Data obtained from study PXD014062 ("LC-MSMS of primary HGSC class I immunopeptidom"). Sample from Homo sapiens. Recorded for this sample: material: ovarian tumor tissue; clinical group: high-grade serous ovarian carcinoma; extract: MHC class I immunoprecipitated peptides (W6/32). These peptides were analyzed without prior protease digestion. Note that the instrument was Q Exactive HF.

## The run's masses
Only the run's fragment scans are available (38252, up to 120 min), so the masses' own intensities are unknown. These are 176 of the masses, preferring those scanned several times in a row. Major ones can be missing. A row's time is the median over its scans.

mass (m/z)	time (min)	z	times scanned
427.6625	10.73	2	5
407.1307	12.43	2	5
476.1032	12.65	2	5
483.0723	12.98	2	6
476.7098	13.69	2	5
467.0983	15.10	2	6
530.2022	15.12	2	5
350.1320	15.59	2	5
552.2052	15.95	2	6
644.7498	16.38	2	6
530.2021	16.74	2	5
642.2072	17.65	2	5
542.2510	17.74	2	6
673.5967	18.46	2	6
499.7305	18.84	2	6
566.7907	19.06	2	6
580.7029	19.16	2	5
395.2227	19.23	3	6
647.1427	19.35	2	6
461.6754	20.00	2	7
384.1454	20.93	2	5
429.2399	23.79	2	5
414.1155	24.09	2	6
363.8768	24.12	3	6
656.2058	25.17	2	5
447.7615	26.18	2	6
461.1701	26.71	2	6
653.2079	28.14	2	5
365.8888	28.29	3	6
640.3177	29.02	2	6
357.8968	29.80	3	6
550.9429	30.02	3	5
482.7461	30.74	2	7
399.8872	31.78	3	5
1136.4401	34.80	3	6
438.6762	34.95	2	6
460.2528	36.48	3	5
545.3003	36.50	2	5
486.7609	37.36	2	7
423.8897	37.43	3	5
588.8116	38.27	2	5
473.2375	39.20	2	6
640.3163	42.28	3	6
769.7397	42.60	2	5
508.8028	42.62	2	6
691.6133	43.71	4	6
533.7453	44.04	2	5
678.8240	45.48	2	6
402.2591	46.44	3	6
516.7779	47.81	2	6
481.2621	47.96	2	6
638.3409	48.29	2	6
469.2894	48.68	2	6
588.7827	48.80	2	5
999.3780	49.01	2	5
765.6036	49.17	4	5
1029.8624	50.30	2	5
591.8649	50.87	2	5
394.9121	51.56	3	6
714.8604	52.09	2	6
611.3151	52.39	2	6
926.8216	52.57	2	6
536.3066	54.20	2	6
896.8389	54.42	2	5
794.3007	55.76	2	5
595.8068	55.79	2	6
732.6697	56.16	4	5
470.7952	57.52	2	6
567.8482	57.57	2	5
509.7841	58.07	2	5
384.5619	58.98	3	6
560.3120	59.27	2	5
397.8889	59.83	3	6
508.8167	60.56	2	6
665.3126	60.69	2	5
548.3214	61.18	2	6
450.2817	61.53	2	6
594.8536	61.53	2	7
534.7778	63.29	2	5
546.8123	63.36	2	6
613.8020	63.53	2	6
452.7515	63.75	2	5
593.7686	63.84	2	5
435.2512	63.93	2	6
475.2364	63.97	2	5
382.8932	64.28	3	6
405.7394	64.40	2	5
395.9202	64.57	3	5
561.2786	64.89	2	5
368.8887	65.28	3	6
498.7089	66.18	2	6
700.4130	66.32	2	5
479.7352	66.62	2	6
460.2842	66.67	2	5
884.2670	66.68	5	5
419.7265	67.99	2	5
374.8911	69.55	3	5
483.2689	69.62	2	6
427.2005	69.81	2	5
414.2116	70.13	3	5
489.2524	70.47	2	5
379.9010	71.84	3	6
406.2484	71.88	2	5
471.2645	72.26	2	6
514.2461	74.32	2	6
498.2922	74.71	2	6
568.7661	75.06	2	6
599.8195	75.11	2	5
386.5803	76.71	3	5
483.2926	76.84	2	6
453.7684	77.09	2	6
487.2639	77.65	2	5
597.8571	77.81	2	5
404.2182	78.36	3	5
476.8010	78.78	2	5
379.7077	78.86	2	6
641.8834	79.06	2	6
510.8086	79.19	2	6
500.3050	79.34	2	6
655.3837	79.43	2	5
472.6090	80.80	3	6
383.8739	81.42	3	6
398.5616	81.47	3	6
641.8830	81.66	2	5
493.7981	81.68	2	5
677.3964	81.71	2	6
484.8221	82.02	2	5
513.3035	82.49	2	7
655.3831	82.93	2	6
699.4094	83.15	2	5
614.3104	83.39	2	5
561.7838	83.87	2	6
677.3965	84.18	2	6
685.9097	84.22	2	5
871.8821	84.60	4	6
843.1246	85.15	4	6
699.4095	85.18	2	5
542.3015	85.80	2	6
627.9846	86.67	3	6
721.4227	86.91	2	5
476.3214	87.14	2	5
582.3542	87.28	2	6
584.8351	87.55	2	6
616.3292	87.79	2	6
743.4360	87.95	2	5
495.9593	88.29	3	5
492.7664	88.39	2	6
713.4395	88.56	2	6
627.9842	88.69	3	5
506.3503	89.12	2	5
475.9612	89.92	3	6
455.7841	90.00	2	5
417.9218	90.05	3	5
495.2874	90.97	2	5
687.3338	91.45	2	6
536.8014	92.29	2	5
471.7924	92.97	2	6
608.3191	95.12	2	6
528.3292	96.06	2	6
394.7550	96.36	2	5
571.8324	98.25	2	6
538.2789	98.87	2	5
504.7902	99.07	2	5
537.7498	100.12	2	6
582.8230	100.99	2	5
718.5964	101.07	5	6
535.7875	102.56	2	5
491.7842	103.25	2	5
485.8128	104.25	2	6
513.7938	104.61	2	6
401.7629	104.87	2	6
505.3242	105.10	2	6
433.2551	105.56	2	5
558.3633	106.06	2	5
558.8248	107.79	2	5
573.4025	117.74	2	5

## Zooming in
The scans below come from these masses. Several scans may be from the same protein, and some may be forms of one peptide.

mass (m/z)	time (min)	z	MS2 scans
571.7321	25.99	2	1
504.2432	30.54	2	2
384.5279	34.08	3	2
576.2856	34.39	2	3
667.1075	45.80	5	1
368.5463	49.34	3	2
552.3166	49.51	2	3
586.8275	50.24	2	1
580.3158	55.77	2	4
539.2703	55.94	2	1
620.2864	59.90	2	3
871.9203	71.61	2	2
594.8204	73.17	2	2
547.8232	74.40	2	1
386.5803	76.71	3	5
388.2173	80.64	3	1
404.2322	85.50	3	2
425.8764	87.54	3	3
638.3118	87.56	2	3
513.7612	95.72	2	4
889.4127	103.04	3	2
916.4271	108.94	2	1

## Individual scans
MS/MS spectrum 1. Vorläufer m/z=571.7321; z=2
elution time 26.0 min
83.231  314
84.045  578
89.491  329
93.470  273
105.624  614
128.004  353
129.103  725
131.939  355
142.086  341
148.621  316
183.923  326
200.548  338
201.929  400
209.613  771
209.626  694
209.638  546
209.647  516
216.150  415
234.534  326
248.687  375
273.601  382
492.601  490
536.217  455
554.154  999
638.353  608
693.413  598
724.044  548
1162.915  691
Ions assigned: nothing assigned
Possible peptides: none found

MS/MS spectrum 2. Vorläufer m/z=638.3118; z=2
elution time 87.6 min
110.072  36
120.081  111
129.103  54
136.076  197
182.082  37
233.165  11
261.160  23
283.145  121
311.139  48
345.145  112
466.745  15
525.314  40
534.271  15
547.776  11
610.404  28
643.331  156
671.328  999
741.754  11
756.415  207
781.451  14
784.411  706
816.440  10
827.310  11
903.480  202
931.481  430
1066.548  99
Ions assigned:
182.082: y1
345.145: y2
534.271: b4
671.328: b5
784.411: b6
931.481: b7
547.776: b8^2
643.331: a5
756.415: a6
903.480: a7
233.165: internal IF-CO
261.160: internal IF
283.145: internal FY-CO
311.139: internal FY
110.072: H immonium
120.081: F immonium
136.076: Y immonium
Possible peptides:
1. ERTFHIFYY (99%)
From: Myosin-9 (MYH9, P35579) (or a close relative)

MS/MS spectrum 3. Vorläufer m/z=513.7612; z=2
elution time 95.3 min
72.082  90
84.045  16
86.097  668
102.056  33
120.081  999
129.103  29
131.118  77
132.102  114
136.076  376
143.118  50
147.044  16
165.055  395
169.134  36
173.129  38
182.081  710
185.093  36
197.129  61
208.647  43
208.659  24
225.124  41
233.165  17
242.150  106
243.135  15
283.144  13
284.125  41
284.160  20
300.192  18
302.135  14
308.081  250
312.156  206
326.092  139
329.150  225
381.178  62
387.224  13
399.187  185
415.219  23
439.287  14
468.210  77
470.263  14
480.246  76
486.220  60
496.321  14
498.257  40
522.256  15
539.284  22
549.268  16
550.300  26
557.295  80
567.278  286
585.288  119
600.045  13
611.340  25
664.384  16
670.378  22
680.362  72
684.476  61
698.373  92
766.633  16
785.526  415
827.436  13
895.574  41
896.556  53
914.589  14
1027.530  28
Ions assigned:
182.081: y1
329.150: y2
185.093: b2
284.160: b3
399.187: b4
486.220: b5
585.288: b6
698.373: b7
381.178: b4-H2O
468.210: b5-H2O
567.278: b6-H2O
680.362: b7-H2O
827.436: b8-H2O
557.295: a6
670.378: a7
169.134: internal PV-CO
197.129: internal PV
284.125: internal VDS-H2O
300.192: internal SVL
302.135: internal VDS
312.156: internal PVD
415.219: internal DSVL
498.257: internal PVDSV
611.340: internal PVDSVL
72.082: V immonium
86.097: L/I immonium
120.081: F immonium
136.076: Y immonium
Possible peptides:
1. SPVDSVLFY (99%)
From: Catenin beta-1 (CTNNB1, P35222)

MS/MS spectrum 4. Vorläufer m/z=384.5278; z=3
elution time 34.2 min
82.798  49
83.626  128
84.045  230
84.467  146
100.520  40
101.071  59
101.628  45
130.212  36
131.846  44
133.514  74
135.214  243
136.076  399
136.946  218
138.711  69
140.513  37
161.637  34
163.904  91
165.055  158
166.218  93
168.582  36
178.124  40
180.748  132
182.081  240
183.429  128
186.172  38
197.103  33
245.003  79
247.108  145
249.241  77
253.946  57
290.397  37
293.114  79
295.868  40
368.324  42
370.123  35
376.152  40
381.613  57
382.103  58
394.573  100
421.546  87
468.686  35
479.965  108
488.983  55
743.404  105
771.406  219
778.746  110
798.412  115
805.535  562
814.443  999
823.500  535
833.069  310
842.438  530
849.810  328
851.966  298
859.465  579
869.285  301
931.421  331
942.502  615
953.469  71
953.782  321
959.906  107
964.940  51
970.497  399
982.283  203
Ions assigned:
182.081: y1
771.406: b7
842.438: b8
970.497: b9
293.114: y2-NH3
197.103: b2-NH3
953.469: b9-NH3
743.404: a7
814.443: a8
942.502: a9
84.045: Q-NH3 immonium
101.071: Q immonium
136.076: Y immonium
Possible peptides:
1. GRWGRGTAQY (90%)
From: Plakophilin-2 (PKP2, Q99959)

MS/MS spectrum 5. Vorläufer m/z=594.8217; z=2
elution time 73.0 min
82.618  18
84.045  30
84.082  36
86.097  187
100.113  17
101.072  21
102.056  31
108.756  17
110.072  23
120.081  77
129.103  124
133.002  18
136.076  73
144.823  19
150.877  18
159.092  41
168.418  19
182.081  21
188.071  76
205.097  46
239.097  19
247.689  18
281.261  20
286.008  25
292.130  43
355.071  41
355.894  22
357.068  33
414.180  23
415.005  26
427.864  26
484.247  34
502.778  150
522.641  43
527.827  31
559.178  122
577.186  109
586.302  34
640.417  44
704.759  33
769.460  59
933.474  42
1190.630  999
Ions assigned:
205.097: y1
292.130: y2
640.417: b5
769.460: b6
586.302: p-NH3^2
84.045: E-H2O immonium
84.082: K-NH3 immonium
86.097: L/I immonium
101.072: Q immonium
102.056: E immonium
159.092: W immonium
Possible peptides:
1. KLREIEQSW (98%)
From: Alpha-protein kinase 3 (ALPK3, Q96L96)

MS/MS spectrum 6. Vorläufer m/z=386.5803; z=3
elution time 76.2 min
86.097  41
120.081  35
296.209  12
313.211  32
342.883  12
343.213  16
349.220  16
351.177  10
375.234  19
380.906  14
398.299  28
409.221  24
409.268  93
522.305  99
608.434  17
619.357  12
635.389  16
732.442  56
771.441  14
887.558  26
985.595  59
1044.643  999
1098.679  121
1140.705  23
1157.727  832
Ions assigned:
375.234: y3
522.305: y4
635.389: y5
732.442: y6
313.211: b2
409.268: b3-NH3
398.299: a3
380.906: p-NH3^3
1157.727: p
86.097: L/I immonium
120.081: F immonium
Possible peptides:
1. RRLPIFSRL (99%)
From: mRNA decay activator protein ZFP36L1 (ZFP36L1, Q07352) (or a close relative)

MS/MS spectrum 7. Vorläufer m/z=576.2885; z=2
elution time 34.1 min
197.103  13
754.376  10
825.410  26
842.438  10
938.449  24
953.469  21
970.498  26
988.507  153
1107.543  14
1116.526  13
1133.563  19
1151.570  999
Ions assigned:
938.449: y8
842.438: b8
970.498: b9
197.103: b2-NH3
754.376: b7-NH3
825.410: b8-NH3
953.469: b9-NH3
1151.570: p
Possible peptides:
1. GRWGRGTAQY (90%)
From: Plakophilin-2 (PKP2, Q99959)

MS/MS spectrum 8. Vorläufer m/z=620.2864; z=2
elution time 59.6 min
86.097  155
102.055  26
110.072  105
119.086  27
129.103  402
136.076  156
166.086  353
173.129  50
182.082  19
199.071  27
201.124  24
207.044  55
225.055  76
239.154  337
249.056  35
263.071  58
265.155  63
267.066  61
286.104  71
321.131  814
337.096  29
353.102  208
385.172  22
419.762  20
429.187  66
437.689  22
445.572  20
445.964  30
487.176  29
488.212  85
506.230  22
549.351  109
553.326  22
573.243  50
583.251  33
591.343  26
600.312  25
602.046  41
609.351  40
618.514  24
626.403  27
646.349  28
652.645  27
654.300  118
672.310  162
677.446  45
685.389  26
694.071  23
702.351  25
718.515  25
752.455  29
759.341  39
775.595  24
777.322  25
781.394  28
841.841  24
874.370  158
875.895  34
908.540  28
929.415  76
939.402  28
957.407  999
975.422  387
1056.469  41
Ions assigned:
166.086: y1
265.155: y2
429.187: b3
573.243: b5
672.310: b6
759.341: b7
874.370: b8
437.689: b8^2
975.422: b9
488.212: b9^2
654.300: b6-H2O
957.407: b9-H2O
1056.469: b10-H2O
173.129: internal TV-CO
201.124: internal TV
110.072: H immonium
136.076: Y immonium
Possible peptides:
1. YQHGSVSDTVF (99%)
From: Plakophilin-2 (PKP2, Q99959)

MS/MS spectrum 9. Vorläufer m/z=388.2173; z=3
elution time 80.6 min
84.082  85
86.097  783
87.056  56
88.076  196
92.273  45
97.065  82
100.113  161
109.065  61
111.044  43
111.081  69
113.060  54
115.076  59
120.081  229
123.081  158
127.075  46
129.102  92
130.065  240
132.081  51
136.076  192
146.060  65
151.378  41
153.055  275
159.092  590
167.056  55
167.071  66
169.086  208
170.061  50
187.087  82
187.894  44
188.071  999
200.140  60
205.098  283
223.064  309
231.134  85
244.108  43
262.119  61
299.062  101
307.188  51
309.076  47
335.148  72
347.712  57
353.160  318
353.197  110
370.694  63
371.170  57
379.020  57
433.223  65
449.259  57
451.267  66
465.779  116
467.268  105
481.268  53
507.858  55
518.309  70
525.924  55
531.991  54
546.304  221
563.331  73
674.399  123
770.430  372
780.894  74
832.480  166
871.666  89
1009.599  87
Ions assigned:
205.098: y1
262.119: y2
433.223: b3
546.304: b4
674.399: b5
451.267: b7^2
187.087: y1-H2O
244.108: y2-H2O
770.430: b6-H2O
518.309: a4
84.082: K-NH3 immonium
86.097: L/I immonium
87.056: N immonium
120.081: F immonium
159.092: W immonium
Possible peptides:
1. ERFLKNIGW (99%)
From: Immediate early response 3-interacting protein 1 (IER3IP1, Q9Y5U9)

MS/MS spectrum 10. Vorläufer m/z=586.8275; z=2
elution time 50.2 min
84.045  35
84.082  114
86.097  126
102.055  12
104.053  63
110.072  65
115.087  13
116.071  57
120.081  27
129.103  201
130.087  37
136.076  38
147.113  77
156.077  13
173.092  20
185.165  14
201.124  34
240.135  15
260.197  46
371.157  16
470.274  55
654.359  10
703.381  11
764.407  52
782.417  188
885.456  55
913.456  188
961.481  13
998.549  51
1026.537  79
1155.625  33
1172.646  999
Ions assigned:
147.113: y1
260.197: y2
703.381: y6
470.274: b4
654.359: b6
782.417: b7
913.456: b8
1026.537: b9
129.103: y1-H2O
130.087: y1-NH3
885.456: y8-H2O
764.407: b7-H2O
998.549: a9
1172.646: p
84.045: E-H2O immonium
84.082: K-NH3 immonium
86.097: L/I immonium
102.055: E immonium
104.053: M immonium
Possible peptides:
1. RLAEPSQMLK (99%)
From: Catenin beta-1 (CTNNB1, P35222)

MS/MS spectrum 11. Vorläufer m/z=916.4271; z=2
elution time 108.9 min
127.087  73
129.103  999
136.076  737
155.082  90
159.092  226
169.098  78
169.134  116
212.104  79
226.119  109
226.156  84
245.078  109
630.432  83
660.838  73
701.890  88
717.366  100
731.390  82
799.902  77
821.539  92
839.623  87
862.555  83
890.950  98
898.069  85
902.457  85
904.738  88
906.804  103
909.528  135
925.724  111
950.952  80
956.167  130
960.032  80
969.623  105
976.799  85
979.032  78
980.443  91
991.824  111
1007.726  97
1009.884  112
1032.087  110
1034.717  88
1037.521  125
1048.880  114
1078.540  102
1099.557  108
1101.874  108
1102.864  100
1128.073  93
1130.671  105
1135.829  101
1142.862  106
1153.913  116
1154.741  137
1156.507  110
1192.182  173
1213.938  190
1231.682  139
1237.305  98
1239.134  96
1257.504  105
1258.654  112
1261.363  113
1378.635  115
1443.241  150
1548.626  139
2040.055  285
Ions assigned: nothing assigned
Possible peptides: not identified

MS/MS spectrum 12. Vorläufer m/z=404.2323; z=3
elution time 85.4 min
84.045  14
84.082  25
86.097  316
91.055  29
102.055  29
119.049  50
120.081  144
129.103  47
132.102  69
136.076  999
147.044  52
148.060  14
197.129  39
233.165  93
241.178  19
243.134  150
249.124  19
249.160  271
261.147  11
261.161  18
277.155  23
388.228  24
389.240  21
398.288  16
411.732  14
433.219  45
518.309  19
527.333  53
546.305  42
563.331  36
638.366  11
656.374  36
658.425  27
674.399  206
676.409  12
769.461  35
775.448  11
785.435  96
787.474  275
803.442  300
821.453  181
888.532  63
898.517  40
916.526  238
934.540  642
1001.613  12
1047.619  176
Ions assigned:
132.102: y1
261.147: y2
389.240: y3
658.425: y5
787.474: y6
934.540: y7
1047.619: y8
277.155: b2
411.732: b6^2
243.134: y2-H2O
769.461: y6-H2O
916.526: y7-H2O
249.160: a2
233.165: internal LF-CO
261.161: internal LF
398.288: internal RIK
433.219: internal FER
527.333: internal ERIK
546.305: internal LFER
84.045: E-H2O immonium
84.082: K-NH3 immonium
86.097: L/I immonium
102.055: E immonium
120.081: F immonium
136.076: Y immonium
Possible peptides:
1. YLFERIKEL (99%)
From: Transmembrane protein 209 (TMEM209, Q96SK2)

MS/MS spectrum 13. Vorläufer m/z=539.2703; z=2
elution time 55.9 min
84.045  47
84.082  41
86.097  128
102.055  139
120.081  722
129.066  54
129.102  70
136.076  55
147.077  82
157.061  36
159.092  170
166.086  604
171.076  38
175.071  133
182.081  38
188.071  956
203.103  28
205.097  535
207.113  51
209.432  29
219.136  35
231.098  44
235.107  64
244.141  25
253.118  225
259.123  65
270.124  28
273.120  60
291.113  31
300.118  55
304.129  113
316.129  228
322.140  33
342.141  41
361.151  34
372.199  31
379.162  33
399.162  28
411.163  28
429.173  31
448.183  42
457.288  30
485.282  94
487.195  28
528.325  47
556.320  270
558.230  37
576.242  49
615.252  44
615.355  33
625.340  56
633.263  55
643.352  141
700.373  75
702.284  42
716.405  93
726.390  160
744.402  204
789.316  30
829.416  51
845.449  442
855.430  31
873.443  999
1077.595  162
Ions assigned:
205.097: y1
244.141: b2
372.199: b3
485.282: b4
556.320: b5
643.352: b6
744.402: b7
873.443: b8
316.129: y2-H2O
625.340: b6-H2O
726.390: b7-H2O
855.430: b8-H2O
457.288: a4
528.325: a5
615.355: a6
716.405: a7
845.449: a8
84.045: E-H2O immonium
86.097: L/I immonium
102.055: E immonium
159.092: W immonium
Possible peptides:
1. SRQLASTEW (99%)
From: Dolichyl-diphosphooligosaccharide--protein glycosyltransferase subunit KCP2 (KRTCAP2, Q8N6L1)

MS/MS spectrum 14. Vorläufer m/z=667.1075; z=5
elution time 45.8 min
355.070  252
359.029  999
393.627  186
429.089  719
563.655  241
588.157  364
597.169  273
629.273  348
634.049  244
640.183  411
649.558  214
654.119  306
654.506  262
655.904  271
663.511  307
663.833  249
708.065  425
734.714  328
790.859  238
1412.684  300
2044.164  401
Ions assigned: nothing assigned
Possible peptides: unknown

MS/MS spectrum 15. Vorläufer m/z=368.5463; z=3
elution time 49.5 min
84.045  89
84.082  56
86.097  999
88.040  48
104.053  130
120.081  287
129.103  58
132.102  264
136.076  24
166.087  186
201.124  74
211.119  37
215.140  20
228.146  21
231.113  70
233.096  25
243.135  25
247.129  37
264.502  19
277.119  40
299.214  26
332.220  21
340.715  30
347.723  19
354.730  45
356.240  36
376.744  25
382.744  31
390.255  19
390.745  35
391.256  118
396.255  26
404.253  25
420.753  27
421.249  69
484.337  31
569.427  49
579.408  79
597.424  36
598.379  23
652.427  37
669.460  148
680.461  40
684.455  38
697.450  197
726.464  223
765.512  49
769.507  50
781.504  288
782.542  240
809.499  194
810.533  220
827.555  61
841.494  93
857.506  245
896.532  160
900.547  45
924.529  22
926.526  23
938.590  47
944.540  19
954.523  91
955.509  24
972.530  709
Ions assigned:
132.102: y1
247.129: y2
228.146: b2
356.240: b3
484.337: b4
597.424: b5
299.214: b5^2
726.464: b6
857.506: b7
972.530: b8
211.119: b2-NH3
579.408: b5-H2O
354.730: b6-H2O^2
954.523: b8-H2O
955.509: b8-NH3
569.427: a5
944.540: a8
215.140: internal LE-CO
243.135: internal LE
84.045: E-H2O immonium
84.082: K-NH3 immonium
86.097: L/I immonium
88.040: D immonium
104.053: M immonium
Possible peptides:
1. ARKKLEMDL (99%)
From: Myosin-9 (MYH9, P35579)

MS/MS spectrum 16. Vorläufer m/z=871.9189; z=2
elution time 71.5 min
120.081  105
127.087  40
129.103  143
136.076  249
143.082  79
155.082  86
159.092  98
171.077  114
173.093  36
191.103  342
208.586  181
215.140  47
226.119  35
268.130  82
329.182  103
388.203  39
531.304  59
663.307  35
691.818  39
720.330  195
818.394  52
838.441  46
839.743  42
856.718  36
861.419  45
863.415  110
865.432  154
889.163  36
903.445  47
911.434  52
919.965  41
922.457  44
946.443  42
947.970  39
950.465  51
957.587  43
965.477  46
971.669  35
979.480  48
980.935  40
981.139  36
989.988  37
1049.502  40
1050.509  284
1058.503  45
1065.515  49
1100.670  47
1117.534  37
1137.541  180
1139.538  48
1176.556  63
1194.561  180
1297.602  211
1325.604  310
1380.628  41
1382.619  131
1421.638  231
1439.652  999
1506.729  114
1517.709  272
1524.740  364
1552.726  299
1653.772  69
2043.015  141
Ions assigned:
191.103: y2
531.304: b5
865.432: b9
922.457: b10
979.480: b11
1050.509: b12
1137.541: b13
1194.561: b14
1325.604: b15
663.307: b15^2
1382.619: b16
691.818: b16^2
1439.652: b17
720.330: b17^2
1552.726: b18
1653.772: b19
173.093: y2-H2O
1176.556: b14-H2O
1421.638: b17-H2O
818.394: b19-H2O^2
1524.740: a18
863.415: p-NH3^2
215.140: internal IT
329.182: internal GGIT
120.081: F immonium
136.076: Y immonium
Possible peptides:
1. FRGGLGGGYGGASGMGGITA (90%)
From: Keratin, type II cytoskeletal 8 (KRT8, P05787) (or a close relative)

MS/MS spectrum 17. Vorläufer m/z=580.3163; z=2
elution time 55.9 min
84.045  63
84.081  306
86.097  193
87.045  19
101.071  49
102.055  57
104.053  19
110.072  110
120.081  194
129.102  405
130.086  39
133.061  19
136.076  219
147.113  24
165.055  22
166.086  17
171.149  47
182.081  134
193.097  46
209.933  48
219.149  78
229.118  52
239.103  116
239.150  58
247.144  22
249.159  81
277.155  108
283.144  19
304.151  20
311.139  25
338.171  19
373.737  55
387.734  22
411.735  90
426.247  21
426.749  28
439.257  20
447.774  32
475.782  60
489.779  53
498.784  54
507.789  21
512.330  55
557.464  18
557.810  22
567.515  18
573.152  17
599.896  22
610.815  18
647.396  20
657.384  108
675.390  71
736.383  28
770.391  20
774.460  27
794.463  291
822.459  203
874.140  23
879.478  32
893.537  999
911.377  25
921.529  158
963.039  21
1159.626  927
Ions assigned:
182.081: y1
239.103: y2
338.171: y3
512.330: b4
675.390: b5
822.459: b6
411.735: b6^2
921.529: b7
489.779: b8^2
239.150: b2-NH3
657.384: b5-H2O
647.396: a5
794.463: a6
893.537: a7
1159.626: p
84.045: Q-NH3 immonium
84.081: K-NH3 immonium
101.071: Q immonium
120.081: F immonium
136.076: Y immonium
Possible peptides:
1. VRQKYFVGY (99%)
From: Arachidonate 5-lipoxygenase-activating protein (ALOX5AP, P20292)

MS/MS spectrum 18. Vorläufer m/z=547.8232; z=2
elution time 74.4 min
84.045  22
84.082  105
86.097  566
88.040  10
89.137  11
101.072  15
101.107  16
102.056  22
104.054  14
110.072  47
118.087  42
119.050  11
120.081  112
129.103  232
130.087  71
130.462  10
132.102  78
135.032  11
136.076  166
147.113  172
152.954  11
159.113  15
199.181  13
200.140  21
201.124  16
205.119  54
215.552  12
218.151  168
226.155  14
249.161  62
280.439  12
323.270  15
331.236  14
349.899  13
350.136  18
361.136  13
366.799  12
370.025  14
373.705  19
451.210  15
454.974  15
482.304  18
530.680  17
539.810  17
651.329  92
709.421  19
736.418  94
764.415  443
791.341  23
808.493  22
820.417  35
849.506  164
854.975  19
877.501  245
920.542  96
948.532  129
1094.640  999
Ions assigned:
147.113: y1
218.151: y2
331.236: y3
451.210: b3
651.329: b5
764.415: b6
877.501: b7
948.532: b8
129.103: y1-H2O
130.087: y1-NH3
200.140: y2-H2O
201.124: y2-NH3
373.705: b6-H2O^2
736.418: a6
849.506: a7
920.542: a8
1094.640: p
84.082: K-NH3 immonium
86.097: L/I immonium
101.107: K immonium
104.054: M immonium
136.076: Y immonium
Possible peptides:
1. RMYLSLIAK (90%)
From: Plakophilin-2 (PKP2, Q99959)

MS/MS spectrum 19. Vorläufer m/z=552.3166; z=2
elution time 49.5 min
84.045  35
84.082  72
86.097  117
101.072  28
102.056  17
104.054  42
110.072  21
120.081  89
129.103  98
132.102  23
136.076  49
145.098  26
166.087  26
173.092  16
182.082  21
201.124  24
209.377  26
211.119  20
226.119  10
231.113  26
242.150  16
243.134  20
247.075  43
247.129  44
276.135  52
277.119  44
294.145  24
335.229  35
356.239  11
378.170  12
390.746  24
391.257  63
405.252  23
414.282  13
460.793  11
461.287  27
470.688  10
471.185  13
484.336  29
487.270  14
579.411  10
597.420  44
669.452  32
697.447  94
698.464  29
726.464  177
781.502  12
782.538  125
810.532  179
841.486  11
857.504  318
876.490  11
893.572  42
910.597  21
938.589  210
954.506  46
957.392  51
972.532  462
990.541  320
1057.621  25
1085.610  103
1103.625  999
The same neutral mass as scan 15, in a different charge state and at about the same time. Shared peaks include that scan's b3, b4, b5, b6, b7, b8, y1 and y2.
Ions assigned:
132.102: y1
247.129: y2
378.170: y3
876.490: y7
356.239: b3
484.336: b4
597.420: b5
726.464: b6
857.504: b7
972.532: b8
211.119: b2-NH3
579.411: b5-H2O
698.464: a6
1103.625: p
84.045: E-H2O immonium
84.082: K-NH3 immonium
86.097: L/I immonium
102.056: E immonium
104.054: M immonium
Possible peptides:
1. ARKKLEMDL (99%)
From: Myosin-9 (MYH9, P35579)

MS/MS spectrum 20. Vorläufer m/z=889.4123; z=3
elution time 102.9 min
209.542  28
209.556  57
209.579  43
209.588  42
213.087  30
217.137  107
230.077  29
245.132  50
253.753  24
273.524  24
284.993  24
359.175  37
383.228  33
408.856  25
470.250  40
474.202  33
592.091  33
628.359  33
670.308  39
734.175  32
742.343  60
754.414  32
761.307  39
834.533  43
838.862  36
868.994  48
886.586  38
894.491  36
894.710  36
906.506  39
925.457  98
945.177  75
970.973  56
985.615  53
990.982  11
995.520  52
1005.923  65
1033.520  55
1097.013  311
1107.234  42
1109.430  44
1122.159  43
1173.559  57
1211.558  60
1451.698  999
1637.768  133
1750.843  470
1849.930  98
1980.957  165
Ions assigned:
1451.698: y12
1637.768: y14
1750.843: y15
1849.930: y16
925.457: y16^2
1980.957: y17
990.982: y17^2
1097.013: y19^2
1211.558: y21^2
245.132: b2
359.175: b3
474.202: b4
217.137: a2
213.087: internal DP
230.077: internal ND
Possible peptides:
1. MLNDPDMVLADPATEDTFRMDRL (90%)
From: CREB-regulated transcription coactivator 1 (CRTC1, Q6UUV9)

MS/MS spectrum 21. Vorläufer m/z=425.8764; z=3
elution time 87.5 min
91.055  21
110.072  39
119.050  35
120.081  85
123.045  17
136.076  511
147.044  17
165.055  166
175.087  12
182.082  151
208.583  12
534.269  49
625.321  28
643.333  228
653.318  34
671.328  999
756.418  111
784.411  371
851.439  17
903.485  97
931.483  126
Same neutral mass as scan 2, at another charge and at about the same time. Shared peaks include scan 2's b4, b5, b6, b7 and y1.
Ions assigned:
182.082: y1
534.269: b4
671.328: b5
784.411: b6
931.483: b7
653.318: b5-H2O
643.333: a5
756.418: a6
903.485: a7
110.072: H immonium
120.081: F immonium
136.076: Y immonium
Possible peptides:
1. ERTFHIFYY (99%)
From: Myosin-9 (MYH9, P35579) (or a close relative)

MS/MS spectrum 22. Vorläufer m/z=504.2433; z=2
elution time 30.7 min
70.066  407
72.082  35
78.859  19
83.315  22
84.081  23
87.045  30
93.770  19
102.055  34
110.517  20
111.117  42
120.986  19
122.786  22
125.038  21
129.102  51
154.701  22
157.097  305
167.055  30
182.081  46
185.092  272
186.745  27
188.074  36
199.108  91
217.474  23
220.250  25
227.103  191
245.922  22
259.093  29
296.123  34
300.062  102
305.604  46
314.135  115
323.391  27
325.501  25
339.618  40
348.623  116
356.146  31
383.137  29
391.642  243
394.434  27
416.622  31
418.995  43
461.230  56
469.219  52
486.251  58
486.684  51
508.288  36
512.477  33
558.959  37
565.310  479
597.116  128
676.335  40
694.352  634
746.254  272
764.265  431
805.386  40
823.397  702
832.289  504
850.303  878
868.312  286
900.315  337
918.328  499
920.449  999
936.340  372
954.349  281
Ions assigned:
182.081: y1
508.288: y4
565.310: y5
694.352: y6
823.397: y7
920.449: y8
185.092: b2
314.135: b3
676.335: y6-H2O
805.386: y7-H2O
296.123: b3-H2O
157.097: a2
199.108: internal PE-CO
227.103: internal PE
259.093: internal EE
356.146: internal PEE
70.066: P immonium
72.082: V immonium
102.055: E immonium
Possible peptides:
1. SPEEGARVY (98%)
From: Epidermal growth factor receptor kinase substrate 8-like protein 1 (EPS8L1, Q8TE68)

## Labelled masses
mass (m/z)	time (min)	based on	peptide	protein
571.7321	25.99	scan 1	not assigned	-
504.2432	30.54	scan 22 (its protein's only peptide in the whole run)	SPEEGARVY	EPS8L1 (rests on one peptide)
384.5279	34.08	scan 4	GRWGRGTAQY	PKP2
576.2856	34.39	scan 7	GRWGRGTAQY	PKP2
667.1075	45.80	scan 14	not assigned	-
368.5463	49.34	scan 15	ARKKLEMDL	MYH9
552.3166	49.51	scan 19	ARKKLEMDL	MYH9
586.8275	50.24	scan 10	RLAEPSQMLK	CTNNB1
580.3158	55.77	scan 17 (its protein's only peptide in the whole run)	VRQKYFVGY	ALOX5AP (rests on one peptide)
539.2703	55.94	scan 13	SRQLASTEW	KRTCAP2
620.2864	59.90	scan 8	YQHGSVSDTVF	PKP2
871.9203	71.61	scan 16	FRGGLGGGYGGASGMGGITA	KRT8 (or a close relative)
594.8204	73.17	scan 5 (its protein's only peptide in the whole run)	KLREIEQSW	ALPK3 (rests on one peptide)
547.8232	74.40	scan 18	RMYLSLIAK	PKP2
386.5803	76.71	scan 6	RRLPIFSRL	ZFP36L1 (or a close relative)
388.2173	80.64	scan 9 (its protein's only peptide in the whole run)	ERFLKNIGW	IER3IP1 (rests on one peptide)
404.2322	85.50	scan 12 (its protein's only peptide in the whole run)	YLFERIKEL	TMEM209 (rests on one peptide)
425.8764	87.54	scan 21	ERTFHIFYY	MYH9 (or a close relative)
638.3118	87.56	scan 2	ERTFHIFYY	MYH9 (or a close relative)
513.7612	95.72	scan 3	SPVDSVLFY	CTNNB1
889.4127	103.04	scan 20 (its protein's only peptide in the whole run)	MLNDPDMVLADPATEDTFRMDRL	CRTC1 (rests on one peptide)
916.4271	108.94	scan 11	not assigned	-

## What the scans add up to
- Scans 2, 15, 19 and 21: 2 peptides of Myosin-9 (MYH9, P35579). These scans cover residues 271-279 and 1611-1619 of its 1960 residues. 1 of the peptides could also come from a close relative.
- Scans 3 and 10: 2 peptides of Catenin beta-1 (CTNNB1, P35222). These scans cover residues 124-133 and 246-254 of its 781 residues.
- Scans 4, 7, 8 and 18: 3 peptides of Plakophilin-2 (PKP2, Q99959). These scans cover residues 121-130, 221-231 and 684-692 of its 881 residues.